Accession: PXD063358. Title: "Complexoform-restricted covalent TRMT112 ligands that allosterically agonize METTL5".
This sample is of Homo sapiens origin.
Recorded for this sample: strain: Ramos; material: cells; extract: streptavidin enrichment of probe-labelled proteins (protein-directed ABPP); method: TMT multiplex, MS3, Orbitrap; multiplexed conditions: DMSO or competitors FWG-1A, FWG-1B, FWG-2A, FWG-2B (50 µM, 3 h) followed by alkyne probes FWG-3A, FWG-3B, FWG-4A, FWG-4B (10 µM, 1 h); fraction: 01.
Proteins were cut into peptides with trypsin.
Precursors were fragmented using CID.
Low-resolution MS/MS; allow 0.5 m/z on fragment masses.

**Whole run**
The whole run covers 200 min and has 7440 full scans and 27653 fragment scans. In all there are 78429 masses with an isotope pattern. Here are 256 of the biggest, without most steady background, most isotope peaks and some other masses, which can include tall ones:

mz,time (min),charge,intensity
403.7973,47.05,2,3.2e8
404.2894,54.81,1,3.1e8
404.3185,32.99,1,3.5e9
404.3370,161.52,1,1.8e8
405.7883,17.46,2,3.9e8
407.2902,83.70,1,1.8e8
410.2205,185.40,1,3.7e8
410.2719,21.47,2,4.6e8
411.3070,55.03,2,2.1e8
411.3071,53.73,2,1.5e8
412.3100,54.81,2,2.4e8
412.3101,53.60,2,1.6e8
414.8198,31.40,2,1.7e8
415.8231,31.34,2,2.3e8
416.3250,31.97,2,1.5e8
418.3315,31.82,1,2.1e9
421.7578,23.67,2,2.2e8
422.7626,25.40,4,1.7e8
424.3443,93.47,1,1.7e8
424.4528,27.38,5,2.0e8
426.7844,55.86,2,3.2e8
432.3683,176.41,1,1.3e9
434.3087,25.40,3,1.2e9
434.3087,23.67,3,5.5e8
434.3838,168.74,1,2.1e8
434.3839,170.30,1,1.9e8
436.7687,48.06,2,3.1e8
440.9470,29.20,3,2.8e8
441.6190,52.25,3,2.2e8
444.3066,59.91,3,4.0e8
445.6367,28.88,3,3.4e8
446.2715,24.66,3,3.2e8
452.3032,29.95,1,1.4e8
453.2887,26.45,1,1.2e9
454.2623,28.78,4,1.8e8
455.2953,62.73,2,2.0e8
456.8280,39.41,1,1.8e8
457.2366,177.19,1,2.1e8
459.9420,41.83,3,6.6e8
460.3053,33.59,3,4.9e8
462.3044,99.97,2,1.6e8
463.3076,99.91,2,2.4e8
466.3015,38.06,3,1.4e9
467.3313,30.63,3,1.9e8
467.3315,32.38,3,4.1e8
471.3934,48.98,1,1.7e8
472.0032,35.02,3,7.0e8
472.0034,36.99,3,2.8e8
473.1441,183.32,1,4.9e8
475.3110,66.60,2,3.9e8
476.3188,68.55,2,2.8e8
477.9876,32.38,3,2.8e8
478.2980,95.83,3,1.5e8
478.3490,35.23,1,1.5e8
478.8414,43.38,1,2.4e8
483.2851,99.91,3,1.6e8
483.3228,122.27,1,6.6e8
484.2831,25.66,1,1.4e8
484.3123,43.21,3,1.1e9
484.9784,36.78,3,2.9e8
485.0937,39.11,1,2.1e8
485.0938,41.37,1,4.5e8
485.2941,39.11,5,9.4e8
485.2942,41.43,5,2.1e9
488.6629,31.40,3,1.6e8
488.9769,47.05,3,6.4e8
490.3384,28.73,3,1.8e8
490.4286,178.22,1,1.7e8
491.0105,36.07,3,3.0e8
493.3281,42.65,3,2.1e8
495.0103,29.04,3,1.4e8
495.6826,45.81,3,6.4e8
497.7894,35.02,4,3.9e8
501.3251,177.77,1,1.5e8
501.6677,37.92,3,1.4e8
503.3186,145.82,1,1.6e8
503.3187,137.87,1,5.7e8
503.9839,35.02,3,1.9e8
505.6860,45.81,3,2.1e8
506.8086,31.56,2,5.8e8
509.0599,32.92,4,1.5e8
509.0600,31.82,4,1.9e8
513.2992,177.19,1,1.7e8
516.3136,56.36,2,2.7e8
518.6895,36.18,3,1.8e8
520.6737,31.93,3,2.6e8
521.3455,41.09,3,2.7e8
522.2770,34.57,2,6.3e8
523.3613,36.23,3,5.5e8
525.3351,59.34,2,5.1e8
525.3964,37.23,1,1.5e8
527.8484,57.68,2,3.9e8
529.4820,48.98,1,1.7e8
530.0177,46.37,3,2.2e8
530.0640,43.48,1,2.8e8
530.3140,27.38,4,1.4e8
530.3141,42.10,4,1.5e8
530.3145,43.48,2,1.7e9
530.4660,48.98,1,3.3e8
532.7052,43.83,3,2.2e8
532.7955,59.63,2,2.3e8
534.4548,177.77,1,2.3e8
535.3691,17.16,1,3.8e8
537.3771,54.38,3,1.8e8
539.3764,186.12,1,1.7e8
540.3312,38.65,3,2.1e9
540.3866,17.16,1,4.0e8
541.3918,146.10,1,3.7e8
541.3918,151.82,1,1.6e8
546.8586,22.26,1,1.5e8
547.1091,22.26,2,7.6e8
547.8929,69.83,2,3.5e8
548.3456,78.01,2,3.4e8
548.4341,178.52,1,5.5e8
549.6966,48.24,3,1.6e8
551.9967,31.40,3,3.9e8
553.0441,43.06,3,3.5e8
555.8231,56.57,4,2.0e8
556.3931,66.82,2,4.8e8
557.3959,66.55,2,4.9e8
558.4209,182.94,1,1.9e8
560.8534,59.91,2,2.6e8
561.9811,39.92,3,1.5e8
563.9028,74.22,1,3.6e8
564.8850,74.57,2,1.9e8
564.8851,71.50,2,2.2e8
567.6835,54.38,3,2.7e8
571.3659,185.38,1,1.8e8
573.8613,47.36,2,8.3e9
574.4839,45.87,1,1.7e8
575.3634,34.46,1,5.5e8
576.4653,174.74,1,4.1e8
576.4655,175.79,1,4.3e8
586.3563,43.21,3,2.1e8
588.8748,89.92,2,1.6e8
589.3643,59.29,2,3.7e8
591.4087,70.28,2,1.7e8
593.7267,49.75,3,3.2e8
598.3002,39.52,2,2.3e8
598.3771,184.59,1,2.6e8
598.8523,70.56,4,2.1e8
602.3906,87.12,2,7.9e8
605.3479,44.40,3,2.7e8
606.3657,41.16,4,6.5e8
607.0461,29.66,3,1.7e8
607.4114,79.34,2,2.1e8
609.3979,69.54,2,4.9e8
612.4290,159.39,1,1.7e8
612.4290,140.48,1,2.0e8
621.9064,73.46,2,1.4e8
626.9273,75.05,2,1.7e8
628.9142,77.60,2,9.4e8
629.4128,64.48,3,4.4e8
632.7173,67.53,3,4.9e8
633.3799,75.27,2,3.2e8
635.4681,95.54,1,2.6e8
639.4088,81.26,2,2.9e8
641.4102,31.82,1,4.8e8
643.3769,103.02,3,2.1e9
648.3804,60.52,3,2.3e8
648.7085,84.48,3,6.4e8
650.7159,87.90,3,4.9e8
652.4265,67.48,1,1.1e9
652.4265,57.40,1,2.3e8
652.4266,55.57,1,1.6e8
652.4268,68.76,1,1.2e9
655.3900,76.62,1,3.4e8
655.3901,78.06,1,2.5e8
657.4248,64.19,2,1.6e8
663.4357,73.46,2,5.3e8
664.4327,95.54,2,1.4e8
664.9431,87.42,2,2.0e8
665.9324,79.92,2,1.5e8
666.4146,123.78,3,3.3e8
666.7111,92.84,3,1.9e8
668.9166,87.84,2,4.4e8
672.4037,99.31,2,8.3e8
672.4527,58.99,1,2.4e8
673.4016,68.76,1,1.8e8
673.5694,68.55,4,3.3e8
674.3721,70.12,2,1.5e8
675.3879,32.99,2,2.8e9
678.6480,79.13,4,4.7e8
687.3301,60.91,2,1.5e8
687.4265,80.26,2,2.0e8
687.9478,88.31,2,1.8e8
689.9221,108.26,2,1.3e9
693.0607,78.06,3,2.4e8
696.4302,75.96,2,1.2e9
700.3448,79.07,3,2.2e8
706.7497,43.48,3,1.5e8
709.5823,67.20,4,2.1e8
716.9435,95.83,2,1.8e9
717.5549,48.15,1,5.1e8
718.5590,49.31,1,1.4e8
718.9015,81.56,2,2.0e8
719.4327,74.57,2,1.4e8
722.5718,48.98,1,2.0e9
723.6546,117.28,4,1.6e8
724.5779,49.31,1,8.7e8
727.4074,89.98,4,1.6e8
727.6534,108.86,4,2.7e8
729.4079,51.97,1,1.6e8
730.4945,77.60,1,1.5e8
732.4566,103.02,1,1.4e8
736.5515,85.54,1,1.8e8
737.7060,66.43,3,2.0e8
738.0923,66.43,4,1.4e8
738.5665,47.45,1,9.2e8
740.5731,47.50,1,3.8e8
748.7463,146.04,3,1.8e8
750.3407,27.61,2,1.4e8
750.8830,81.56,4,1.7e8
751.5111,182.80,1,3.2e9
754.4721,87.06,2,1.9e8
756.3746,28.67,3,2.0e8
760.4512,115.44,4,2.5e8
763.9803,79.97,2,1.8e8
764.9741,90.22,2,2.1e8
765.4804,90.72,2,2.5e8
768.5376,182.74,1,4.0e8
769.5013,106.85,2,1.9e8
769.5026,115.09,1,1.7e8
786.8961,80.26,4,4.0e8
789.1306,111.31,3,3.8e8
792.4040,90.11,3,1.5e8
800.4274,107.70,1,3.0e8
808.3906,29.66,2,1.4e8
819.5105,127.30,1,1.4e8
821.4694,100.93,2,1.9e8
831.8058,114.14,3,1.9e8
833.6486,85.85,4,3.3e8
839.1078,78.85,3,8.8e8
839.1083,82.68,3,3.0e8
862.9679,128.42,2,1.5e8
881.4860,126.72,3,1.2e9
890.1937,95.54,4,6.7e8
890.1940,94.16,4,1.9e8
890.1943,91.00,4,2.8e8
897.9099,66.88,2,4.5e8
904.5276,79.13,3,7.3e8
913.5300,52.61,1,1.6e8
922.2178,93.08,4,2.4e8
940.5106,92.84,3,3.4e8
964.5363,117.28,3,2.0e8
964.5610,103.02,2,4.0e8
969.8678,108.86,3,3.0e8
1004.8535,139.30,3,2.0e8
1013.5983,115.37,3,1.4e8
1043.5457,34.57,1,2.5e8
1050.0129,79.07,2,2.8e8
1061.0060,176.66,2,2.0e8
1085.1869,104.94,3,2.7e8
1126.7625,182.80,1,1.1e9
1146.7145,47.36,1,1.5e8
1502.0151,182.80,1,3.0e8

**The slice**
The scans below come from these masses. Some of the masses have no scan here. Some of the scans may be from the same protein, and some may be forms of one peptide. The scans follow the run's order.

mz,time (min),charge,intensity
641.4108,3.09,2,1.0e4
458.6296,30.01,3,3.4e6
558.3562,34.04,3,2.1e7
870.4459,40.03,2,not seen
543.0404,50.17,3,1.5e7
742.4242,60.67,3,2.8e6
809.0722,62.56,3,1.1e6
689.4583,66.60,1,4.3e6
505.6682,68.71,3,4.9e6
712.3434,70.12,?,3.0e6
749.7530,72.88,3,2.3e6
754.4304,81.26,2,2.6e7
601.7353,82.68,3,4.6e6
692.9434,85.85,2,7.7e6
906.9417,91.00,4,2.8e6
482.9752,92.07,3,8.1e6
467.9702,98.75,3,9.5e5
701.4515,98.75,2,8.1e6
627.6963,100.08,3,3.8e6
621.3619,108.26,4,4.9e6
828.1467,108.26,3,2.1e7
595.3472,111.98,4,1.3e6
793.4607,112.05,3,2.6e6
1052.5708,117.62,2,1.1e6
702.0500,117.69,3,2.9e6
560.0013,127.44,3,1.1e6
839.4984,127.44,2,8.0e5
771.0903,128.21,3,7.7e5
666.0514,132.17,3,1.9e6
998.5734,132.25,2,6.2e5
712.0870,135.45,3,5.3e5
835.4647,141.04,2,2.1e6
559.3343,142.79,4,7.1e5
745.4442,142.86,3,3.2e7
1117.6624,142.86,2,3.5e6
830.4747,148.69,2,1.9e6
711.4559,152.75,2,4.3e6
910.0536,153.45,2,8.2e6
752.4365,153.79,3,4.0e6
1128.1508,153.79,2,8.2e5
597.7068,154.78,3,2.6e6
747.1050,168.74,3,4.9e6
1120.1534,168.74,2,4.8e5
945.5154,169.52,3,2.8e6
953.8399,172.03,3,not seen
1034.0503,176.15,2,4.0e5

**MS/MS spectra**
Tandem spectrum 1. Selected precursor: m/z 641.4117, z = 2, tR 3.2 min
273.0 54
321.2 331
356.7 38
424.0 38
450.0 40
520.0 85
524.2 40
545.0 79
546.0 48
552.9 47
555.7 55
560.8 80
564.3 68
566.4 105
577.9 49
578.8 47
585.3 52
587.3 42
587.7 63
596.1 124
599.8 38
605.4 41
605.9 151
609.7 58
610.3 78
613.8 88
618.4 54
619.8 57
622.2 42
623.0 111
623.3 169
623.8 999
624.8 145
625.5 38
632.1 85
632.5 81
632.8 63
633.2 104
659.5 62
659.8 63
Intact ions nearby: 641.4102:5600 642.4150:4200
Fragment ions: nothing assigned
Interpretation: none found

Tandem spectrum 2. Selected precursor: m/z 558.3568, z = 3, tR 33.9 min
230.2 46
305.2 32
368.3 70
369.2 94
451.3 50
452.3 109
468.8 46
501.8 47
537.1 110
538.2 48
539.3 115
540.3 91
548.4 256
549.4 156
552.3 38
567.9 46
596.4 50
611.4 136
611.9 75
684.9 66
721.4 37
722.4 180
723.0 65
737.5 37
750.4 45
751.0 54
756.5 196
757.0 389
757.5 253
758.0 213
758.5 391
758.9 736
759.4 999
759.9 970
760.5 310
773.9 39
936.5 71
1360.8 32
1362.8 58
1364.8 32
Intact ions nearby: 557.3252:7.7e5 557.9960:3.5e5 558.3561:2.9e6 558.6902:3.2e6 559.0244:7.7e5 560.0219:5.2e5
Fragment ions: 451.3 = y(1) +K[TMTpro] | 548.4 = y(2) +P | 567.9 = y(5)^2+ +GPK[TMTpro] | 611.4 = y(6)^2+ +S | 452.3 = b(1) +[TMTpro]-F | 596.4 = b(3) +SG | 539.3 = b(2) or y(4)^2+ | 552.3 = parent-18^3+
Interpretation: [TMTpro]-FSGPK[TMTpro]PK[TMTpro]
Confidence: fairly confident

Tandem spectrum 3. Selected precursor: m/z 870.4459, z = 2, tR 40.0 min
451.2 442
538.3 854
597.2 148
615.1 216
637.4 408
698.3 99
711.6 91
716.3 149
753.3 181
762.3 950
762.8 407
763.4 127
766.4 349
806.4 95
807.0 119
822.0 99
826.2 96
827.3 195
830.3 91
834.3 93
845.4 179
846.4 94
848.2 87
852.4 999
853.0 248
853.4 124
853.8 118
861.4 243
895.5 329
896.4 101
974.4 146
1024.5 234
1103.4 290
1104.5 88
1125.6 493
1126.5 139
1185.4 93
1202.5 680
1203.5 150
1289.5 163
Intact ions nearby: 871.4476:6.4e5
Fragment ions: 451.2 = y(1) +K[TMTpro] | 538.3 = y(2) +S | 637.4 = y(3) +V | 766.4 = y(4) +E | 895.5 = y(5) +E | 1024.5 = y(6) +E | 1125.6 = y(7) +T | 762.3 = y(11)^2+ | 615.1 = b(6) | 716.3 = b(7) +T | 845.4 = b(8) +E | 974.4 = b(9) +E | 1103.4 = b(10) +E | 1202.5 = b(11) +V | 1289.5 = b(12) +S | 597.2 = b(6)-18 | 698.3 = b(7)-18 | 827.3 = b(8)-18 | 861.4 = parent-18^2+ | 846.4 = b(8) isotope | 896.4 = y(5) isotope | 1104.5 = b(10) isotope | 1126.5 = y(7) isotope | 1203.5 = b(11) isotope
Interpretation: TDPSTLTEEEVSK[TMTpro]
Confidence: confident

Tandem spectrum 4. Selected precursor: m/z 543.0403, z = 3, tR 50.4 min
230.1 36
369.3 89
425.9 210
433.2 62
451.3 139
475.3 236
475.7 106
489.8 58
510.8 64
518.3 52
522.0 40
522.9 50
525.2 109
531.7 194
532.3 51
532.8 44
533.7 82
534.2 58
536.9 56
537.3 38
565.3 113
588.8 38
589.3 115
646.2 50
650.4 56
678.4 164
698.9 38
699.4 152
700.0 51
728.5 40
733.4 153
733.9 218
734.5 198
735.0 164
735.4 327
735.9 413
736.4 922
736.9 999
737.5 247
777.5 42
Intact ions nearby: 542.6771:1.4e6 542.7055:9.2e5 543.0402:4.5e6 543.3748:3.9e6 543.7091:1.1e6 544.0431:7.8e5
Fragment ions: 451.3 = y(1) +K[TMTpro] | 777.5 = y(5) | 369.3 = b(1)^2+ +[TMTpro]-K[TMTpro] | 425.9 = b(2)^2+ +I | 589.3 = b(6)^2+
Interpretation: [TMTpro]-K[TMTpro]ILAAAK[TMTpro]
Confidence: fairly confident
Alternatives: [TMTpro]-K[TMTpro]LLAAAK[TMTpro] - doubtful
The I/L forms fit the peaks equally well.

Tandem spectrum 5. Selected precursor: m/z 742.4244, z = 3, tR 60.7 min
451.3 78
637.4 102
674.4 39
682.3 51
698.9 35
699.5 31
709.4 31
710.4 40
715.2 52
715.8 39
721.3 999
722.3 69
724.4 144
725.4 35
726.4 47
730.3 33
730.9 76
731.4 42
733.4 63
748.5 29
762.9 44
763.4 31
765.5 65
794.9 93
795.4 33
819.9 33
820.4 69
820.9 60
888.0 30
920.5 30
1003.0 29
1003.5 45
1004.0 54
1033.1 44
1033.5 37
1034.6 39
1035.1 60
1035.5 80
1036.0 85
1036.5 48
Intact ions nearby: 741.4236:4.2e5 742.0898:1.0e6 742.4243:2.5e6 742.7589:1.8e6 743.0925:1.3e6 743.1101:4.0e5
Fragment ions: 451.3 = y(1) +K[TMTpro] | 637.4 = y(2) +W | 765.5 = y(3) +Q | 674.4 = b(7)^2+ | 794.9 = b(9)^2+ +IQ | 888.0 = b(10)^2+ +W | 748.5 = y(3)-17
Interpretation: [TMTpro]-K[TMTpro]GSMTM[Oxidation]SIQWK[TMTpro]
Confidence: tentative
Alternatives: [TMTpro]-K[TMTpro]GSM[Oxidation]TMSIQWK[TMTpro] - tentative
The fragments leave the site open.

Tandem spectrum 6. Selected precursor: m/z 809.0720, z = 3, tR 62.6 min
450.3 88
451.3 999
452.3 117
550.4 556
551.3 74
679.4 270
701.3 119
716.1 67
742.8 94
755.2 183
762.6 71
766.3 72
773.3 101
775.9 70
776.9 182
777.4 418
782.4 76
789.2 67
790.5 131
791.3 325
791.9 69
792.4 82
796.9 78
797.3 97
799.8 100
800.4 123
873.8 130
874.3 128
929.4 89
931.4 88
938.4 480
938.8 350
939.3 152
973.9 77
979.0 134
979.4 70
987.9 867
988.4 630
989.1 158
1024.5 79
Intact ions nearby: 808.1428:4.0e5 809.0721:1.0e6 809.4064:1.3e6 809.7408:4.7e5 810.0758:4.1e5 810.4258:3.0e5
Fragment ions: 451.3 = y(1) +K[TMTpro] | 550.4 = y(2) +V | 679.4 = y(3) +E | 1024.5 = y(6) +SEE | 931.4 = b(9) | 701.3 = b(13)^2+ | 873.8 = b(16)^2+ +SEE | 938.4 = b(17)^2+ +E | 987.9 = b(18)^2+ +V | 790.5 = y(4)-18 | 800.4 = b(15)-18^2+ | 929.4 = b(17)-18^2+ | 979.0 = b(18)-18^2+ | 452.3 = y(1) isotope | 551.3 = y(2) isotope
Interpretation: EGRPSGEAFVELESEEEVK[TMTpro]
Confidence: fairly confident

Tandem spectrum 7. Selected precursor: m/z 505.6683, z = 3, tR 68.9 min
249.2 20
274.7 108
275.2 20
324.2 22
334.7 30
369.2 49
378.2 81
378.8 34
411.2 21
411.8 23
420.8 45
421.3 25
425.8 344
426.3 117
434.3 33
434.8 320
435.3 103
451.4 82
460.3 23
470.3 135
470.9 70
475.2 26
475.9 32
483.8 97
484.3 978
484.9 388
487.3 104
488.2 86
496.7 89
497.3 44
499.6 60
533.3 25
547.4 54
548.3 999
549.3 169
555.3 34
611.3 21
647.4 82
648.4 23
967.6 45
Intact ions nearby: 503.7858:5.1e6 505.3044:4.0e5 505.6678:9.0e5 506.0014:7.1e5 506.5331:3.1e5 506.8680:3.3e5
Fragment ions: 451.4 = y(1) +K[TMTpro] | 548.3 = y(2) +P | 274.7 = y(2)^2+ | 647.4 = y(3) +V | 324.2 = y(3)^2+ | 555.3 = b(2) +[TMTpro]-LH | 334.7 = b(3)^2+ +L | 378.2 = b(4)^2+ +S | 434.8 = b(5)^2+ +I | 967.6 = b(6) +V | 484.3 = b(6)^2+ | 434.3 = y(1)-17 | 369.2 = b(4)-18^2+ | 425.8 = b(5)-18^2+ | 648.4 = y(3) isotope
Interpretation: [TMTpro]-LHLSIVPK[TMTpro]
Confidence: confident

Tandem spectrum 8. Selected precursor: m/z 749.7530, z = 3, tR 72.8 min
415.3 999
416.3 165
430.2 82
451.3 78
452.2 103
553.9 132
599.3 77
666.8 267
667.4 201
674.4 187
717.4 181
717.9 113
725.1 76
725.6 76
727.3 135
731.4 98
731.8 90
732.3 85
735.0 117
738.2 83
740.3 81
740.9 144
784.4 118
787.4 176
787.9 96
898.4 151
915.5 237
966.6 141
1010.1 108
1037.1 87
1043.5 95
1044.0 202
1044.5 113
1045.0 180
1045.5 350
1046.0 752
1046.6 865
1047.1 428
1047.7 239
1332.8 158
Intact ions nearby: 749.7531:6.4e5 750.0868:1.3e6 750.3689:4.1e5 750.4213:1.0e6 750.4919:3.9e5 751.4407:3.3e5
Fragment ions: 674.4 = y(6) | 553.9 = y(7)^2+ +K[TMTpro] | 1332.8 = y(9) +PE | 666.8 = y(9)^2+ | 452.2 = b(1) +[TMTpro]-F | 599.3 = b(2) +F | 727.3 = b(3) +Q | 784.4 = b(4) +G | 915.5 = b(5) +M | 787.4 = b(8)^2+ +PEK[TMTpro] | 1037.1 = b(13)^2+ | 898.4 = y(13)^2+ or b(5)-17
Interpretation: [TMTpro]-FFQGMPEK[TMTpro]PTTTVR
Confidence: confident

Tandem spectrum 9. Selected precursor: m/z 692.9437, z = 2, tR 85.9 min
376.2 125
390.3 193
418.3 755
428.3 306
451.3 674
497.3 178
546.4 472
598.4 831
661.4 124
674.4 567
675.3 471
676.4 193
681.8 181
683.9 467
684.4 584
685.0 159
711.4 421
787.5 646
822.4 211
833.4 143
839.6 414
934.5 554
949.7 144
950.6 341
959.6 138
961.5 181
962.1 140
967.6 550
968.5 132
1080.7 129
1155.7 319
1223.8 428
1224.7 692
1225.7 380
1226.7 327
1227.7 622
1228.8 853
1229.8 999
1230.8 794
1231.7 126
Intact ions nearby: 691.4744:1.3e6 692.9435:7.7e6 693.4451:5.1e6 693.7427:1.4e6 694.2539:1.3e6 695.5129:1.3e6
Fragment ions: 451.3 = y(1) +K[TMTpro] | 711.4 = y(3) +FL | 839.6 = y(4) +Q | 967.6 = y(6) +GA | 418.3 = b(1) +[TMTpro]-L | 546.4 = b(3) +GA | 674.4 = b(4) +Q | 934.5 = b(6) +FL | 822.4 = y(4)-17 | 390.3 = a(1) | 683.9 = parent-18^2+ | 968.5 = y(6) isotope
Interpretation: [TMTpro]-LGAQFLK[TMTpro]
Confidence: leaning
Alternatives: [TMTpro]-LGAQLFK[TMTpro] - doubtful
These differ by one swap of neighbours.

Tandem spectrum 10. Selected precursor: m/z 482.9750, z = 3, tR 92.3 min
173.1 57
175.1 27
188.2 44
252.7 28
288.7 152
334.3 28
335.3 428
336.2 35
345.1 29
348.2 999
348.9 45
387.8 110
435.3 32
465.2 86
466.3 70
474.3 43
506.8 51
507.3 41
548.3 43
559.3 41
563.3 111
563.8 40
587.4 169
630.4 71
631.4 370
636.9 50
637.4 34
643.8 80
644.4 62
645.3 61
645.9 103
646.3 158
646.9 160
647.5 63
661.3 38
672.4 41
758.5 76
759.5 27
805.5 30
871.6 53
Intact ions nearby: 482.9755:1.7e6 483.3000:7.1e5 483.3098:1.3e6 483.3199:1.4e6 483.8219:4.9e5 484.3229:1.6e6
Fragment ions: 175.1 = y(1) +R | 435.3 = y(3) +LF | 758.5 = y(6) +PLL | 871.6 = y(7) +L | 288.7 = b(2)^2+ +[TMTpro]-RD | 506.8 = b(6)^2+ | 563.3 = b(7)^2+ +L | 636.9 = b(8)^2+ +F | 559.3 = b(2)-17 | 672.4 = b(3)-17 | 759.5 = y(6) isotope
Interpretation: [TMTpro]-RDLPLLLFR
Confidence: confident

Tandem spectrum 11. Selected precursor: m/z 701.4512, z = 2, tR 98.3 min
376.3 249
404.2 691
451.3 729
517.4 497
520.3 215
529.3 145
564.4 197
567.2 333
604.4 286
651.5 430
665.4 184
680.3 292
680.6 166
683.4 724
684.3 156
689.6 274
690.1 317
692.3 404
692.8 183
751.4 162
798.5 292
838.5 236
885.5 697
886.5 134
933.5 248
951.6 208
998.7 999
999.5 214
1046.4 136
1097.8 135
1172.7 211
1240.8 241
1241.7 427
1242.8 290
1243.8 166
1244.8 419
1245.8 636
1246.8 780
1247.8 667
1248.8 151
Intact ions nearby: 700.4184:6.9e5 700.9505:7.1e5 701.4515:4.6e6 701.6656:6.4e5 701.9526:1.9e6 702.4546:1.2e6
Fragment ions: 451.3 = y(1) +K[TMTpro] | 564.4 = y(2) +L | 651.5 = y(3) +S | 798.5 = y(4) +F | 885.5 = y(5) +S | 998.7 = y(6) +L | 404.2 = b(1) +[TMTpro]-V | 517.4 = b(2) +L | 604.4 = b(3) +S | 751.4 = b(4) +F | 838.5 = b(5) +S | 951.6 = b(6) +L | 933.5 = b(6)-18 | 376.3 = a(1) | 692.3 = parent-18^2+ | 886.5 = y(5) isotope | 999.5 = y(6) isotope
Interpretation: [TMTpro]-VLSFSLK[TMTpro]
Confidence: confident

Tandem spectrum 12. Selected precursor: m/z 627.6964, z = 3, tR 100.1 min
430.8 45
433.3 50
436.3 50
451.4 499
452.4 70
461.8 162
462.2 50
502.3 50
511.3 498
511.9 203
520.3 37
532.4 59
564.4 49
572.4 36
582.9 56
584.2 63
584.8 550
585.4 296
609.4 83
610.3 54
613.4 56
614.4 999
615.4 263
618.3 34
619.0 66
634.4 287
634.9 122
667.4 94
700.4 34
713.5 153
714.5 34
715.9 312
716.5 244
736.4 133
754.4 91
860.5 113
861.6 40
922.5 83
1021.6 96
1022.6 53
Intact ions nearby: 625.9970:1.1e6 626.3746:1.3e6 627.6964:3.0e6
Fragment ions: 451.4 = y(1) +K[TMTpro] | 614.4 = y(2) +Y | 713.5 = y(3) +V | 860.5 = y(4) +F | 430.8 = y(4)^2+ | 564.4 = y(7)^2+ +PAV | 520.3 = b(2) +[TMTpro]-SQ | 667.4 = b(3) +F | 754.4 = b(4) +S | 922.5 = b(6) +PA | 461.8 = b(6)^2+ | 1021.6 = b(7) +V | 511.3 = b(7)^2+ | 584.8 = b(8)^2+ +F | 634.4 = b(9)^2+ +V | 715.9 = b(10)^2+ +Y | 433.3 = y(1)-18 | 736.4 = b(4)-18 or y(10)-18^2+ | 452.4 = y(1) isotope | 615.4 = y(2) isotope | 714.5 = y(3) isotope | 861.6 = y(4) isotope | 1022.6 = b(7) isotope
Interpretation: [TMTpro]-SQFSPAVFVYK[TMTpro]
Confidence: confident

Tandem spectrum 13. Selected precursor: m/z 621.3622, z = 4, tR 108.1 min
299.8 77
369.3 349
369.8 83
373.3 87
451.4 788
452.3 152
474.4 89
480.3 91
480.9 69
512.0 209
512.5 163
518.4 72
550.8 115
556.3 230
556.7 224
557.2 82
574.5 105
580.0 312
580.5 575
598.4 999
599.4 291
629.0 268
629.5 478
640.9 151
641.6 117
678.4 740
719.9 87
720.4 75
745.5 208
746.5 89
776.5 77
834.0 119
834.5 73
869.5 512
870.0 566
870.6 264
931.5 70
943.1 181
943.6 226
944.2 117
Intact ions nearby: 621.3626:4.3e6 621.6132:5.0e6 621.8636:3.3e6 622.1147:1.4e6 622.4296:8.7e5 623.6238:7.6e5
Fragment ions: 451.4 = y(1) +K[TMTpro] | 598.4 = y(2) +F | 299.8 = y(2)^2+ | 745.5 = y(3) +F | 373.3 = y(3)^2+ | 931.5 = y(5) +DA | 369.3 = b(1)^2+ +[TMTpro]-K[TMTpro] | 834.5 = b(2) +P | 640.9 = b(6)^2+ | 719.9 = b(8)^2+ +GT | 776.5 = b(9)^2+ +L | 834.0 = b(10)^2+ +D | 869.5 = b(11)^2+ +A | 943.1 = b(12)^2+ +F | 580.5 = y(2)-18 | 452.3 = y(1) isotope | 599.4 = y(2) isotope | 746.5 = y(3) isotope
Interpretation: [TMTpro]-K[TMTpro]PGNFQGTLDAFFK[TMTpro]
Confidence: confident

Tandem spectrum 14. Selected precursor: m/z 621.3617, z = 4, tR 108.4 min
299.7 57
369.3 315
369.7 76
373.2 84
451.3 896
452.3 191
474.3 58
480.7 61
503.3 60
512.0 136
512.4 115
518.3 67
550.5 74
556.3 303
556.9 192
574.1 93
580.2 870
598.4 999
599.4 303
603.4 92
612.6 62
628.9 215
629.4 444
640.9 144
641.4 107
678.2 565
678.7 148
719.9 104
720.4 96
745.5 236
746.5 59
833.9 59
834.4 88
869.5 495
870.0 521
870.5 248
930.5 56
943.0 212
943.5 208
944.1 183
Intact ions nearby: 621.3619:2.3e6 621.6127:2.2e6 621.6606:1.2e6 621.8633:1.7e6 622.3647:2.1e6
The same precursor as scan 13 and at about the same time. Shared peaks include that scan's b(10)^2+, b(11)^2+, b(12)^2+, y(1), y(2), y(2)^2+, y(3) and y(3)^2+.
Fragment ions: 451.3 = y(1) +K[TMTpro] | 598.4 = y(2) +F | 299.7 = y(2)^2+ | 745.5 = y(3) +F | 373.2 = y(3)^2+ | 369.3 = b(1)^2+ +[TMTpro]-K[TMTpro] | 503.3 = b(4)^2+ +PGN | 640.9 = b(6)^2+ +FQ | 719.9 = b(8)^2+ +GT | 833.9 = b(10)^2+ +LD | 870.0 = b(11)^2+ +A | 943.0 = b(12)^2+ +F | 452.3 = y(1) isotope | 599.4 = y(2) isotope | 746.5 = y(3) isotope
Interpretation: [TMTpro]-K[TMTpro]PGNFQGTLDAFFK[TMTpro]
Confidence: confident

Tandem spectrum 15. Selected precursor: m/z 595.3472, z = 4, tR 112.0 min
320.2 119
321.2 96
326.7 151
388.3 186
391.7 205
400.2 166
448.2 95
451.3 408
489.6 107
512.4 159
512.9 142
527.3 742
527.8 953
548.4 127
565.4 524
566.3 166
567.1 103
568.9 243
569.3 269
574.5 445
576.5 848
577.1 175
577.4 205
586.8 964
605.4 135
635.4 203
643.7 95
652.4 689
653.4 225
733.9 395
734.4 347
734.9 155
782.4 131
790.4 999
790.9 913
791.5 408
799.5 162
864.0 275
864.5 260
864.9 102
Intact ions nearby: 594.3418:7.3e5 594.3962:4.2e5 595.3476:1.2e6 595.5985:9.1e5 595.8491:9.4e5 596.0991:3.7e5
Fragment ions: 451.3 = y(1) +K[TMTpro] | 565.4 = y(2) +N | 652.4 = y(3) +S | 326.7 = y(3)^2+ | 799.5 = y(4) +F | 400.2 = y(4)^2+ | 391.7 = b(5)^2+ | 512.4 = b(7)^2+ +LQ | 568.9 = b(8)^2+ +I | 733.9 = b(11)^2+ +SEN | 790.4 = b(12)^2+ +L | 864.0 = b(13)^2+ +F | 548.4 = y(2)-17 | 635.4 = y(3)-17 | 782.4 = b(5) or y(4)-17 | 566.3 = y(2) isotope | 653.4 = y(3) isotope
Interpretation: [TMTpro]-VHGLALQISENLFSNK[TMTpro]
Confidence: confident

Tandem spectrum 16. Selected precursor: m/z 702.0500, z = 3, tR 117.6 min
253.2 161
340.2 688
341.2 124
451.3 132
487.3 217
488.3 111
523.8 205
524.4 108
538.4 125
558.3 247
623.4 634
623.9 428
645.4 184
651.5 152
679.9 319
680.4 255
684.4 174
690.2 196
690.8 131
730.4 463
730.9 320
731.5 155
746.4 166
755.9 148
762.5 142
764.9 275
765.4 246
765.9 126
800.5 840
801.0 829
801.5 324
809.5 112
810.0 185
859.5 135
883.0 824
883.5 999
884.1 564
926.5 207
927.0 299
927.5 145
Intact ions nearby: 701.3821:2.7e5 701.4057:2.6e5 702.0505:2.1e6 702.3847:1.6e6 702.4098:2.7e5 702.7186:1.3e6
Fragment ions: 253.2 = y(2) +PH | 340.2 = y(3) +S | 487.3 = y(4) +F | 558.3 = y(5) +A | 645.4 = y(6) +S | 746.4 = y(7) +T | 859.5 = y(8) +L | 800.5 = y(16)^2+ | 762.5 = b(5) | 623.4 = b(10)^2+ | 679.9 = b(11)^2+ +L | 730.4 = b(12)^2+ +T | 809.5 = b(14)^2+ +SA | 883.5 = b(15)^2+ +F | 926.5 = b(16)^2+ +S
Interpretation: [TMTpro]-SLTGVVNAQALTSAFSPH
Confidence: confident

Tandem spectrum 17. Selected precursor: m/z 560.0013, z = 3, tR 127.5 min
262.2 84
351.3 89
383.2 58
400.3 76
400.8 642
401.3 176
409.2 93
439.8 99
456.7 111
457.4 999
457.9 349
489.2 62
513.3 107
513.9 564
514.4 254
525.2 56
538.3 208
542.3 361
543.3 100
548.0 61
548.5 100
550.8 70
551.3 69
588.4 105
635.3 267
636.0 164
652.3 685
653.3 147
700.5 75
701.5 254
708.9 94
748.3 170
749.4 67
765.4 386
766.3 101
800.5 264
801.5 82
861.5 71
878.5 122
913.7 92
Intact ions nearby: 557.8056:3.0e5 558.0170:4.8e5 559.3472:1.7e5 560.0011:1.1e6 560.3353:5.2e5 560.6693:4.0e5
Fragment ions: 262.2 = y(2) +SR | 409.2 = y(3) +M[Oxidation] | 538.3 = y(4) +E | 652.3 = y(5) +N | 765.4 = y(6) +L | 383.2 = y(6)^2+ | 878.5 = y(7) +L | 439.8 = y(7)^2+ | 588.4 = b(3) +[TMTpro]-IAV | 701.5 = b(4) +L | 351.3 = b(4)^2+ | 800.5 = b(5) +V | 400.8 = b(5)^2+ | 913.7 = b(6) +L | 457.4 = b(6)^2+ | 513.9 = b(7)^2+ +L | 708.9 = b(10)^2+ +NEM[Oxidation] | 748.3 = y(6)-17 | 861.5 = y(7)-17 | 635.3 = y(5)-17 or b(9)^2+ | 653.3 = y(5) isotope | 749.4 = y(6)-17 isotope | 766.3 = y(6) isotope | 801.5 = b(5) isotope
Interpretation: [TMTpro]-IAVLVLLNEM[Oxidation]SR
Confidence: confident

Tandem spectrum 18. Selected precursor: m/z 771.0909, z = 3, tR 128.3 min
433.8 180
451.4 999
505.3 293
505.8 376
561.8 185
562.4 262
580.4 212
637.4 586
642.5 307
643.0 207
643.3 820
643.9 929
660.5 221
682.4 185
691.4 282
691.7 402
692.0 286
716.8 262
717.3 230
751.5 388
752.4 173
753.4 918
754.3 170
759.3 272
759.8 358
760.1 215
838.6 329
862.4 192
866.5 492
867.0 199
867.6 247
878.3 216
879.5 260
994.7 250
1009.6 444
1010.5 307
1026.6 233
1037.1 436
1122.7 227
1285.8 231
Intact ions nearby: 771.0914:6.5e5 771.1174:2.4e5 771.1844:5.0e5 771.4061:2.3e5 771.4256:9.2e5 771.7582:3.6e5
Fragment ions: 451.4 = y(1) +K[TMTpro] | 580.4 = y(2) +E | 637.4 = y(3) +G | 751.5 = y(4) +N | 879.5 = y(5) +Q | 1026.6 = y(6) +F | 682.4 = b(3) +[TMTpro]-LYT | 753.4 = b(4) +A | 433.8 = b(5)^2+ +L | 994.7 = b(6) +Q | 1122.7 = b(7) +Q | 561.8 = b(7)^2+ | 1285.8 = b(8) +Y | 643.3 = b(8)^2+ | 716.8 = b(9)^2+ +F | 862.4 = y(5)-17 | 1009.6 = y(6)-17 | 866.5 = b(5) or b(12)^2+ | 752.4 = y(4) isotope | 754.3 = b(4) isotope | 1010.5 = y(6)-17 isotope
Interpretation: [TMTpro]-LYTALQQYFQNGEK[TMTpro]
Confidence: confident

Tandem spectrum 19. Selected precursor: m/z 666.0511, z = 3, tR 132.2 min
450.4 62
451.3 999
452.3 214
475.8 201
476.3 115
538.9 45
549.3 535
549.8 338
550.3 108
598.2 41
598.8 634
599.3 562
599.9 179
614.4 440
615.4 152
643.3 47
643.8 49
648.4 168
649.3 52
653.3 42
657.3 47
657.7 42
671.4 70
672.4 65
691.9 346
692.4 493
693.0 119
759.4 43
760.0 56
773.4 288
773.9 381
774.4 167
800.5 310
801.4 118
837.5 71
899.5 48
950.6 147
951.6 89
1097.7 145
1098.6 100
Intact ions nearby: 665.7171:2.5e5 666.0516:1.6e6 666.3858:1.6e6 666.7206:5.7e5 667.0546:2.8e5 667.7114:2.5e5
Fragment ions: 451.3 = y(1) +K[TMTpro] | 614.4 = y(2) +Y | 671.4 = y(3) +G | 800.5 = y(4) +E | 899.5 = y(5) +V | 450.4 = y(5)^2+ | 837.5 = b(5) | 950.6 = b(6) +L | 475.8 = b(6)^2+ | 1097.7 = b(7) +F | 549.3 = b(7)^2+ | 598.8 = b(8)^2+ +V | 691.9 = b(10)^2+ +EG | 773.4 = b(11)^2+ +Y | 452.3 = y(1) isotope | 615.4 = y(2) isotope | 801.4 = y(4) isotope | 951.6 = b(6) isotope | 1098.6 = b(7) isotope
Interpretation: [TMTpro]-IGSFQLFVEGYK[TMTpro]
Confidence: confident

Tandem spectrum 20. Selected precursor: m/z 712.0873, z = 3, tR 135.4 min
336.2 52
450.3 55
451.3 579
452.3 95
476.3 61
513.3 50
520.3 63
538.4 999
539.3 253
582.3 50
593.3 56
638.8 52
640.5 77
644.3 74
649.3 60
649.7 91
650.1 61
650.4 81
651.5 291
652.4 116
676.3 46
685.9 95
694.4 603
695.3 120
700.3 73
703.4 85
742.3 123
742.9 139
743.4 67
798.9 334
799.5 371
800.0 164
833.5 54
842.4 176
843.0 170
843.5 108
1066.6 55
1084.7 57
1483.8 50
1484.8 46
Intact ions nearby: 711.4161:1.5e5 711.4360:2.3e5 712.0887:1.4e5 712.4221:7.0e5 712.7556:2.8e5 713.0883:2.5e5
Fragment ions: 451.3 = y(1) +K[TMTpro] | 538.4 = y(2) +S | 651.5 = y(3) +I | 582.3 = y(8)^2+ | 638.8 = y(9)^2+ +L | 640.5 = b(7) | 1084.7 = b(11) | 593.3 = b(12)^2+ +T | 685.9 = b(14)^2+ +QG | 1483.8 = b(15) +L | 742.9 = b(15)^2+ | 842.4 = b(17)^2+ +IS | 520.3 = y(2)-18 | 450.3 = b(5)-18 | 1066.6 = b(11)-18 | 833.5 = b(17)-18^2+ | 798.9 = b(16)^2+ or y(12)^2+ | 452.3 = y(1) isotope | 652.4 = y(3) isotope | 1484.8 = b(15) isotope
Interpretation: SVPLAATSMLITQGLISK[TMTpro]
Confidence: fairly confident

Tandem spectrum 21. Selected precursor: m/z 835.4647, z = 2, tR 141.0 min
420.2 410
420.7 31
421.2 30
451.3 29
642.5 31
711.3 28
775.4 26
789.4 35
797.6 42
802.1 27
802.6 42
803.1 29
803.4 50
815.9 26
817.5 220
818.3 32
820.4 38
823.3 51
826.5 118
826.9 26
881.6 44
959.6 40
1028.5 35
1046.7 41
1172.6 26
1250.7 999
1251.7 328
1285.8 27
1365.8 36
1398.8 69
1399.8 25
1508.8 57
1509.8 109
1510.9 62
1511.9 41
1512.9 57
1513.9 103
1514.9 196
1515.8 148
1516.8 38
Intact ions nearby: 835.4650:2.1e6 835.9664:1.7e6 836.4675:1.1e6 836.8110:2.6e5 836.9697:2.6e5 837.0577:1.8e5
Fragment ions: 642.5 = y(6) | 789.4 = y(7) +F | 959.6 = y(9) +GL | 1046.7 = y(10) +S | 1250.7 = y(12) +GF | 420.2 = b(1) +[TMTpro]-N[Deamidated] | 711.3 = b(4) +GFS | 881.6 = b(6) +GL | 1172.6 = b(9) +FSG | 1285.8 = b(10) +L | 1398.8 = b(11) +I | 826.5 = parent-18^2+ | 1251.7 = y(12) isotope | 1399.8 = b(11) isotope
Interpretation: [TMTpro]-N[Deamidated]GFSGLFSGLIPR
Confidence: confident

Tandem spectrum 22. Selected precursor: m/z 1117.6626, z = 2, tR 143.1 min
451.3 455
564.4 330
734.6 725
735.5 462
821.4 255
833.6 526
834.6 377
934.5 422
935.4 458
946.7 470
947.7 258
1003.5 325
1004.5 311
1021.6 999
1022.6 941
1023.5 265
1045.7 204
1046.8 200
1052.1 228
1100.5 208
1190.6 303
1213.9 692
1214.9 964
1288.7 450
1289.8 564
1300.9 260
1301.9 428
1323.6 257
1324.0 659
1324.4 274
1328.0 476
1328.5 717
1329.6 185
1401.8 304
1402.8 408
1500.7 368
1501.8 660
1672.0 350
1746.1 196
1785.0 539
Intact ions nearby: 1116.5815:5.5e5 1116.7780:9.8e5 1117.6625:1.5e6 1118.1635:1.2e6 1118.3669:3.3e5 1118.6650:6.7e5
Fragment ions: 451.3 = y(1) +K[TMTpro] | 564.4 = y(2) +L | 734.6 = y(4) +GL | 833.6 = y(5) +V | 946.7 = y(6) +I | 1045.7 = y(7) +V | 1213.9 = y(9) +PA | 1300.9 = y(10) +S | 821.4 = b(5) | 934.5 = b(6) +L | 1021.6 = b(7) +S | 1288.7 = b(10) +PAV | 1401.8 = b(11) +I | 1500.7 = b(12) +V | 1003.5 = b(7)-18 | 1100.5 = b(8)-18 | 947.7 = y(6) isotope
Interpretation: [TMTpro]-NAGNC[Carbamidomethyl]LSPAVIVGLLK[TMTpro]
Confidence: confident

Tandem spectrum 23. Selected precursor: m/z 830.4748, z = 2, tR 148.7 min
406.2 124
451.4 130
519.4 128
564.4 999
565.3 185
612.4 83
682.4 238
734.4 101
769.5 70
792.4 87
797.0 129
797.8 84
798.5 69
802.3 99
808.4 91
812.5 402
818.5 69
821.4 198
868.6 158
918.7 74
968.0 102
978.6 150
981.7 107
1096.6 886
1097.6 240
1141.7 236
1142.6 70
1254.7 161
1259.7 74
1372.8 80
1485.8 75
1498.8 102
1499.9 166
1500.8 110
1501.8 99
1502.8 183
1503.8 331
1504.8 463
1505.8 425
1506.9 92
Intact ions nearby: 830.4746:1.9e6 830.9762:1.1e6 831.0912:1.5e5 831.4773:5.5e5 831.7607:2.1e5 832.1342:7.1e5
Fragment ions: 564.4 = y(4) | 792.4 = y(6) +ID | 978.6 = y(7) +W | 1141.7 = y(8) +Y | 1254.7 = y(9) +I | 406.2 = b(1) +[TMTpro]-T | 519.4 = b(2) +I | 682.4 = b(3) +Y | 868.6 = b(4) +W | 981.7 = b(5) +I | 1096.6 = b(6) +D | 1259.7 = b(7) +Y | 1372.8 = b(8) +I | 1485.8 = b(9) +I | 821.4 = parent-18^2+ | 565.3 = y(4) isotope | 1097.6 = b(6) isotope | 1142.6 = y(8) isotope
Interpretation: [TMTpro]-TIYWIDYIIR
Confidence: confident

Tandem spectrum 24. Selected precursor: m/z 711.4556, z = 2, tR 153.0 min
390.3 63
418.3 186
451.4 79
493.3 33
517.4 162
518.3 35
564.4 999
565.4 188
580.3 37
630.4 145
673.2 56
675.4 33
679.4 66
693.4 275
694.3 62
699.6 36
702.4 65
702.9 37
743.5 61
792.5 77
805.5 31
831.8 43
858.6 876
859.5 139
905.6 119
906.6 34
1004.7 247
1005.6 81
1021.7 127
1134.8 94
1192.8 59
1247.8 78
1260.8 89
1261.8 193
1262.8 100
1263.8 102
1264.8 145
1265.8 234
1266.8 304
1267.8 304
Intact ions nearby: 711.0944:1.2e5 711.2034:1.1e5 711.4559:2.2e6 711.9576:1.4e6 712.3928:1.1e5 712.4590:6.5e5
Fragment ions: 564.4 = y(4) | 679.4 = y(5) +D | 792.5 = y(6) +L | 905.6 = y(7) +I | 1004.7 = y(8) +V | 418.3 = b(1) +[TMTpro]-L | 517.4 = b(2) +V | 630.4 = b(3) +I | 743.5 = b(4) +L | 858.6 = b(5) +D | 1021.7 = b(6) +Y | 1134.8 = b(7) +I | 1247.8 = b(8) +I | 390.3 = a(1) | 518.3 = b(2) isotope | 565.4 = y(4) isotope | 859.5 = b(5) isotope | 906.6 = y(7) isotope | 1005.6 = y(8) isotope
Interpretation: [TMTpro]-LVILDYIIR
Confidence: confident

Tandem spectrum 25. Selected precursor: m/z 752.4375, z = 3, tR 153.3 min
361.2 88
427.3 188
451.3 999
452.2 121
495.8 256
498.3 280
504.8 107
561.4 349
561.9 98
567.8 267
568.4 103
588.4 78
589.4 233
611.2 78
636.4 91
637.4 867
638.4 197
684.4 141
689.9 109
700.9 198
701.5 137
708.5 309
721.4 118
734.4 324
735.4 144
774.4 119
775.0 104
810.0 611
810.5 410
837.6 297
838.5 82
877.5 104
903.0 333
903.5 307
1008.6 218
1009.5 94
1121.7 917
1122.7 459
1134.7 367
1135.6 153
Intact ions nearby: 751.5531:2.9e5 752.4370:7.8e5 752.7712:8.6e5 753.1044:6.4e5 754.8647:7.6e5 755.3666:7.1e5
Fragment ions: 451.3 = y(1) +K[TMTpro] | 637.4 = y(2) +W | 708.5 = y(3) +A | 837.6 = y(4) +E | 1134.7 = y(7) +PSL | 567.8 = y(7)^2+ | 721.4 = b(4) | 1008.6 = b(7) +SSL | 504.8 = b(7)^2+ | 1121.7 = b(8) +L | 561.4 = b(8)^2+ | 774.4 = b(12)^2+ | 810.0 = b(13)^2+ +A | 903.0 = b(14)^2+ +W | 877.5 = b(6)-18 | 495.8 = b(7)-18^2+ | 700.9 = b(11)-18^2+ | 452.2 = y(1) isotope | 638.4 = y(2) isotope | 838.5 = y(4) isotope | 1009.5 = b(7) isotope | 1122.7 = b(8) isotope | 1135.6 = y(7) isotope
Interpretation: [TMTpro]-VM[Oxidation]GISSLLPSLEAWK[TMTpro]
Confidence: confident

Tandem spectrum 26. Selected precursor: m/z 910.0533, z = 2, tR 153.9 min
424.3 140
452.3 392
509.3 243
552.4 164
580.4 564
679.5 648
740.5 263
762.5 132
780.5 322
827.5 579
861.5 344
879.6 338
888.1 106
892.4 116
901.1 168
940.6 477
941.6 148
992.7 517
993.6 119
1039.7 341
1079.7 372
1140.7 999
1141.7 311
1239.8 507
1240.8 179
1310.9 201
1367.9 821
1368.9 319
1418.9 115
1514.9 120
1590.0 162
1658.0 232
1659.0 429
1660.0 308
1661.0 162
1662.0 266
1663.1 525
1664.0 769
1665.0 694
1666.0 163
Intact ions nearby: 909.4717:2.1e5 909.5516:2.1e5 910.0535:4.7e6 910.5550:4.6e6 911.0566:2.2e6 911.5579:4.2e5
Fragment ions: 740.5 = y(6) | 827.5 = y(7) +S | 940.6 = y(8) +I | 1039.7 = y(9) +V | 1140.7 = y(10) +T | 1239.8 = y(11) +V | 1310.9 = y(12) +A | 1367.9 = y(13) +G | 452.3 = b(1) +[TMTpro]-F | 509.3 = b(2) +G | 580.4 = b(3) +A | 679.5 = b(4) +V | 780.5 = b(5) +T | 879.6 = b(6) +V | 992.7 = b(7) +I | 1079.7 = b(8) +S | 1418.9 = b(11) +PLE | 762.5 = b(5)-18 | 861.5 = b(6)-18 | 1514.9 = b(12)-17 | 424.3 = a(1) | 552.4 = a(3) | 901.1 = parent-18^2+ | 941.6 = y(8) isotope | 993.6 = b(7) isotope | 1141.7 = y(10) isotope | 1240.8 = y(11) isotope | 1368.9 = y(13) isotope
Interpretation: [TMTpro]-FGAVTVISPLELIR
Confidence: confident

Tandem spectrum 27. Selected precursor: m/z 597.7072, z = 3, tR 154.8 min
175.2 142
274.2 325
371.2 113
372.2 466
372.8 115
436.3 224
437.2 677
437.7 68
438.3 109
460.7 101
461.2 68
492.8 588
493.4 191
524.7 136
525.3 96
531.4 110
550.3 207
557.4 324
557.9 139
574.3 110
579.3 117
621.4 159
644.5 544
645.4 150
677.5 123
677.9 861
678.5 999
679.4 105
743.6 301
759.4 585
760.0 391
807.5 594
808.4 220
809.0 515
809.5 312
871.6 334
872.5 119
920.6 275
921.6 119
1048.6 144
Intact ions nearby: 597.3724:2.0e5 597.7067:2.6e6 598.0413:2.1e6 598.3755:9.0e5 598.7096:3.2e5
Fragment ions: 175.2 = y(1) +R | 274.2 = y(2) +V | 437.2 = y(3) +Y | 550.3 = y(4) +L | 678.5 = y(5) +Q | 807.5 = y(6) +E | 920.6 = y(7) +I | 460.7 = y(7)^2+ | 1048.6 = y(8) +Q | 524.7 = y(8)^2+ | 574.3 = y(9)^2+ +V | 531.4 = b(2) +[TMTpro]-LI | 644.5 = b(3) +L | 743.6 = b(4) +V | 871.6 = b(5) +Q | 492.8 = b(6)^2+ +I | 557.4 = b(7)^2+ +E | 621.4 = b(8)^2+ +Q | 677.9 = b(9)^2+ +L | 759.4 = b(10)^2+ +Y | 809.0 = b(11)^2+ +V | 645.4 = b(3) isotope | 679.4 = y(5) isotope | 808.4 = y(6) isotope | 872.5 = b(5) isotope | 921.6 = y(7) isotope
Interpretation: [TMTpro]-LILVQIEQLYVR
Confidence: confident

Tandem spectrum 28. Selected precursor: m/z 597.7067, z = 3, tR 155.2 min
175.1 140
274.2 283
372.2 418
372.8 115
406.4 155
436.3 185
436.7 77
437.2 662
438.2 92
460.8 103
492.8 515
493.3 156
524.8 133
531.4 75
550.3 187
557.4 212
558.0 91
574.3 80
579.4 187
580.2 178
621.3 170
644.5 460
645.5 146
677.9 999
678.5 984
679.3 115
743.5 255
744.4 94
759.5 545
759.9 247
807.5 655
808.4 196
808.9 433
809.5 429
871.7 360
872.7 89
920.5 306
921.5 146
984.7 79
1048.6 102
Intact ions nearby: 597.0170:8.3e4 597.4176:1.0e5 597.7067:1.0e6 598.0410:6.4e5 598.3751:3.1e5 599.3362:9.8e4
Same precursor as scan 27 and at about the same time. Recurring here: scan 27's y(4), y(5), y(6), y(7), y(7)^2+, y(8), y(8)^2+ and y(9)^2+.
Fragment ions: 175.1 = y(1) +R | 274.2 = y(2) +V | 437.2 = y(3) +Y | 550.3 = y(4) +L | 678.5 = y(5) +Q | 807.5 = y(6) +E | 920.5 = y(7) +I | 460.8 = y(7)^2+ | 1048.6 = y(8) +Q | 524.8 = y(8)^2+ | 574.3 = y(9)^2+ +V | 531.4 = b(2) +[TMTpro]-LI | 644.5 = b(3) +L | 743.5 = b(4) +V | 871.7 = b(5) +Q | 436.3 = b(5)^2+ | 984.7 = b(6) +I | 492.8 = b(6)^2+ | 557.4 = b(7)^2+ +E | 621.3 = b(8)^2+ +Q | 677.9 = b(9)^2+ +L | 759.5 = b(10)^2+ +Y | 808.9 = b(11)^2+ +V | 438.2 = y(3) isotope | 645.5 = b(3) isotope | 679.3 = y(5) isotope | 744.4 = b(4) isotope | 808.4 = y(6) isotope | 872.7 = b(5) isotope | 921.5 = y(7) isotope
Interpretation: [TMTpro]-LILVQIEQLYVR
Confidence: confident

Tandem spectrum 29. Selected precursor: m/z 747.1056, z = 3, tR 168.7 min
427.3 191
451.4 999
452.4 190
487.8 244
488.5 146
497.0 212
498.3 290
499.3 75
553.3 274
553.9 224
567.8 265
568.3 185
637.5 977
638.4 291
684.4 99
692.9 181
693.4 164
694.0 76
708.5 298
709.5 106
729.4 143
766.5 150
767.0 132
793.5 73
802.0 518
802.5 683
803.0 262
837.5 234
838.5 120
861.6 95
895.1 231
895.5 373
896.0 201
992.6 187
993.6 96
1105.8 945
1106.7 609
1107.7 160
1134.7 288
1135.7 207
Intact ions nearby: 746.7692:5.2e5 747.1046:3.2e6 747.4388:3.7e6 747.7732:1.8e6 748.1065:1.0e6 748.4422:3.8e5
Relative to scan 25, this peptide measures about 16.00 Da lighter. Shared peaks include scan 25's y(1), y(2), y(3), y(4), y(7) and y(7)^2+. Shifted by that mass, divided by the ion's charge: that scan's b(7) to 992.6, b(7)^2+ to 497.0, b(8) to 1105.8, b(8)^2+ to 553.3, b(12)^2+ to 766.5.
Fragment ions: 451.4 = y(1) +K[TMTpro] | 637.5 = y(2) +W | 708.5 = y(3) +A | 837.5 = y(4) +E | 1134.7 = y(7) +PSL | 567.8 = y(7)^2+ | 992.6 = b(7) | 497.0 = b(7)^2+ | 1105.8 = b(8) +L | 553.3 = b(8)^2+ | 766.5 = b(12)^2+ | 802.0 = b(13)^2+ +A | 895.1 = b(14)^2+ +W | 861.6 = b(6)-18 | 487.8 = b(7)-18^2+ | 452.4 = y(1) isotope | 638.4 = y(2) isotope | 709.5 = y(3) isotope | 838.5 = y(4) isotope | 993.6 = b(7) isotope | 1106.7 = b(8) isotope | 1135.7 = y(7) isotope
Interpretation: [TMTpro]-VMGISSLLPSLEAWK[TMTpro]
Confidence: fairly confident

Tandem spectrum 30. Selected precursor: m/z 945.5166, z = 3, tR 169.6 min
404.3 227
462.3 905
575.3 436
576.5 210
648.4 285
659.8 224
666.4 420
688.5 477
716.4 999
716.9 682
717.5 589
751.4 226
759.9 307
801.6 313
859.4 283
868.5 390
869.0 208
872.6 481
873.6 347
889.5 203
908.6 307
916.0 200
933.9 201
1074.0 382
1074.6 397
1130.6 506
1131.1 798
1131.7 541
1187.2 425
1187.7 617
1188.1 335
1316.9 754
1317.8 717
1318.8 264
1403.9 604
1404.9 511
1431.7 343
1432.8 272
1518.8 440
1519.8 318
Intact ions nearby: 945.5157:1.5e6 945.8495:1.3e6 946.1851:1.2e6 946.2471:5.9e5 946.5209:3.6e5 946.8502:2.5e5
Fragment ions: 462.3 = y(4) | 575.3 = y(5) +L | 688.5 = y(6) +L | 801.6 = y(7) +L | 872.6 = y(8) +A | 1316.9 = y(12) | 1403.9 = y(13) +S | 404.3 = b(1) +[TMTpro]-V | 889.5 = b(6) | 659.8 = b(10)^2+ | 1431.7 = b(11) +L | 1518.8 = b(12) +S | 759.9 = b(12)^2+ | 1074.0 = b(18)^2+ | 1131.1 = b(19)^2+ +L | 1187.2 = b(20)^2+ +L | 751.4 = b(12)-18^2+ or b(12)-17^2+ | 576.5 = y(5) isotope | 873.6 = y(8) isotope | 1317.8 = y(12) isotope | 1404.9 = y(13) isotope | 1432.8 = b(11) isotope | 1519.8 = b(12) isotope
Interpretation: [TMTpro]-VGQQGDSNNNLSPFSIALLLSVTR
Confidence: confident

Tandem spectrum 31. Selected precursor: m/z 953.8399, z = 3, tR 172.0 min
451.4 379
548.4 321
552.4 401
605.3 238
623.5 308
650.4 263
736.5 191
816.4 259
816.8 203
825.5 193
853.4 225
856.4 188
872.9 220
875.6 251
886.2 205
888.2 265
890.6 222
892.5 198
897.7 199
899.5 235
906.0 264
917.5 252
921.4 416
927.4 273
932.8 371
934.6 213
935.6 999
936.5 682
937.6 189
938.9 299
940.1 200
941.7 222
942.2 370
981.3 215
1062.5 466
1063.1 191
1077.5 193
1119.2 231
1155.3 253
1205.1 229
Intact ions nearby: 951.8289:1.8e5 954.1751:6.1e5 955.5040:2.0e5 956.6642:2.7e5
Fragment ions: 451.4 = y(1) +K[TMTpro] | 552.4 = y(2) +T | 623.5 = y(3) +A | 736.5 = y(4) +I | 899.5 = y(5) +Y | 650.4 = y(9)^2+ | 816.4 = b(13)^2+ | 872.9 = b(14)^2+ +I | 981.3 = b(16)^2+ +SE | 1062.5 = b(17)^2+ +Y | 1119.2 = b(18)^2+ +I | 1205.1 = b(20)^2+ +AT
Interpretation: [TMTpro]-GTSTYDGFGLAWAISEYIATK[TMTpro]
Confidence: fairly confident

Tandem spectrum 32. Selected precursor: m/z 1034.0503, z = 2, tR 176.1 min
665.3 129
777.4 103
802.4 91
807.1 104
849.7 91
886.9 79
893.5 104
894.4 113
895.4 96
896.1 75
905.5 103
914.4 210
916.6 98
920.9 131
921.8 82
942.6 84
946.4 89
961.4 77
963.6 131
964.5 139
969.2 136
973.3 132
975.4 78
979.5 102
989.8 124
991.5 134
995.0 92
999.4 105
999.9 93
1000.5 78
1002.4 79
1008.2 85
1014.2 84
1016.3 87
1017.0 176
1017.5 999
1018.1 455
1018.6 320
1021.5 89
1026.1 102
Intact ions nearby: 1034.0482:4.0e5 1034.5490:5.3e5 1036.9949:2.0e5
Fragment ions: nothing assigned
Interpretation: unassigned

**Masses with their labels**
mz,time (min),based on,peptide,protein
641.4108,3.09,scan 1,not assigned,-
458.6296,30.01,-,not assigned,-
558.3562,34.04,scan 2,[TMTpro]-FSGPK[TMTpro]PK[TMTpro],UGT8 (or a close relative)
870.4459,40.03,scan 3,TDPSTLTEEEVSK[TMTpro],MTHFD1L
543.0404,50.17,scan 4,[TMTpro]-K[TMTpro]ILAAAK[TMTpro],SMARCA4 (or a close relative)
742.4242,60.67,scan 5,[TMTpro]-K[TMTpro]GSMTM[Oxidation]SIQWK[TMTpro] (site uncertain),MTHFD1L
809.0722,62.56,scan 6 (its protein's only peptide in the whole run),EGRPSGEAFVELESEEEVK[TMTpro],HNRNPH2 (rests on one peptide)
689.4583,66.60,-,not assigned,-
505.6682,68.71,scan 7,[TMTpro]-LHLSIVPK[TMTpro],PI4K2B
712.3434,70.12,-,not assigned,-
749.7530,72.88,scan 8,[TMTpro]-FFQGMPEK[TMTpro]PTTTVR,MSH2
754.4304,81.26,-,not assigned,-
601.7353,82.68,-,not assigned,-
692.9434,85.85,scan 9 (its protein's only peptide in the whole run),[TMTpro]-LGAQFLK[TMTpro] (uncertain),"MANSC4, if the peptide is right (rests on one peptide)"
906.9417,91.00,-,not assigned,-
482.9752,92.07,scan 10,[TMTpro]-RDLPLLLFR,PHGDH
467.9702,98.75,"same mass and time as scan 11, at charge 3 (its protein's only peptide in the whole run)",[TMTpro]-VLSFSLK[TMTpro],OAS2 (rests on one peptide)
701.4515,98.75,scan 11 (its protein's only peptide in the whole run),[TMTpro]-VLSFSLK[TMTpro],OAS2 (rests on one peptide)
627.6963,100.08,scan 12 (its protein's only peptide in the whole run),[TMTpro]-SQFSPAVFVYK[TMTpro],BTN2A1 (or a close relative) (rests on one peptide)
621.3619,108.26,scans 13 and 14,[TMTpro]-K[TMTpro]PGNFQGTLDAFFK[TMTpro],SLC25A40
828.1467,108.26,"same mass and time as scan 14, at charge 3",[TMTpro]-K[TMTpro]PGNFQGTLDAFFK[TMTpro],SLC25A40
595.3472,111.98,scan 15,[TMTpro]-VHGLALQISENLFSNK[TMTpro],MTHFD1L
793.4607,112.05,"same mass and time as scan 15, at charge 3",[TMTpro]-VHGLALQISENLFSNK[TMTpro],MTHFD1L
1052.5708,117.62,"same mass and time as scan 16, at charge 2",[TMTpro]-SLTGVVNAQALTSAFSPH,PHGDH
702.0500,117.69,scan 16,[TMTpro]-SLTGVVNAQALTSAFSPH,PHGDH
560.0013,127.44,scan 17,[TMTpro]-IAVLVLLNEM[Oxidation]SR,ANAPC5
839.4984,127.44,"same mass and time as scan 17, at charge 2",[TMTpro]-IAVLVLLNEM[Oxidation]SR,ANAPC5
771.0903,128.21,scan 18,[TMTpro]-LYTALQQYFQNGEK[TMTpro],ANAPC5
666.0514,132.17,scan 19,[TMTpro]-IGSFQLFVEGYK[TMTpro],PI4K2B
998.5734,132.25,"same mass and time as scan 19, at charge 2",[TMTpro]-IGSFQLFVEGYK[TMTpro],PI4K2B
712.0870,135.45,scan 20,SVPLAATSMLITQGLISK[TMTpro],OCIAD1
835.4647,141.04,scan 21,[TMTpro]-N[Deamidated]GFSGLFSGLIPR,SLC25A40
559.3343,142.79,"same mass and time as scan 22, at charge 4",[TMTpro]-NAGNC[Carbamidomethyl]LSPAVIVGLLK[TMTpro],PHGDH
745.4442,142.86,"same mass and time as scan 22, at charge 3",[TMTpro]-NAGNC[Carbamidomethyl]LSPAVIVGLLK[TMTpro],PHGDH
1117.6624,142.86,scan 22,[TMTpro]-NAGNC[Carbamidomethyl]LSPAVIVGLLK[TMTpro],PHGDH
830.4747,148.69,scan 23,[TMTpro]-TIYWIDYIIR,UGT8
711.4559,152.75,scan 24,[TMTpro]-LVILDYIIR,PI4K2B
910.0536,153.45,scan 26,[TMTpro]-FGAVTVISPLELIR,SLC25A40
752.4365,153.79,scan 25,[TMTpro]-VM[Oxidation]GISSLLPSLEAWK[TMTpro],PHGDH
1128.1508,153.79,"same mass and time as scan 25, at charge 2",[TMTpro]-VM[Oxidation]GISSLLPSLEAWK[TMTpro],PHGDH
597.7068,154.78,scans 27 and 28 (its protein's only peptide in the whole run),[TMTpro]-LILVQIEQLYVR,IRF8 (rests on one peptide)
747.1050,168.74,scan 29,[TMTpro]-VMGISSLLPSLEAWK[TMTpro],PHGDH
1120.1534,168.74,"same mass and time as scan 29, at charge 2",[TMTpro]-VMGISSLLPSLEAWK[TMTpro],PHGDH
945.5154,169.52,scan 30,[TMTpro]-VGQQGDSNNNLSPFSIALLLSVTR,FANCI
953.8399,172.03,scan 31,[TMTpro]-GTSTYDGFGLAWAISEYIATK[TMTpro],MSH2
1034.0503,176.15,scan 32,not assigned,-

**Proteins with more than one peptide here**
- Scans 2 and 23: 2 peptides of 2-hydroxyacylsphingosine 1-beta-galactosyltransferase (UGT8, Q16880). These scans cover residues 323-329 and 444-453 of its 541 residues. 1 of the peptides could also come from a close relative.
- Scans 3, 5 and 15: 3 peptides of Monofunctional C1-tetrahydrofolate synthase, mitochondrial (MTHFD1L, Q6UB35). These scans cover residues 153-168, 243-253 and 548-560 of its 978 residues.
- Scans 7, 19 and 24: 3 peptides of Phosphatidylinositol 4-kinase type 2-beta (PI4K2B, Q8TCG2). These scans cover residues 199-206, 253-264 and 293-301 of its 481 residues.
- Scans 8 and 31: 2 peptides of DNA mismatch repair protein Msh2 (MSH2, P43246). These scans cover residues 22-35 and 753-773 of its 934 residues.
- Scans 10, 16, 22, 25 and 29: 4 peptides of D-3-phosphoglycerate dehydrogenase (PHGDH, O43175). These scans cover residues 311-328, 365-380, 461-469 and 508-522 of its 533 residues.
- Scans 13, 14, 21 and 26: 3 peptides of Mitochondrial glutathione transporter SLC25A40 (SLC25A40, Q8TBP6). These scans cover residues 80-93, 153-166 and 294-306 of its 338 residues.
- Scans 17 and 18: 2 peptides of Anaphase-promoting complex subunit 5 (ANAPC5, Q9UJX4). These scans cover residues 35-46 and 154-167 of its 755 residues.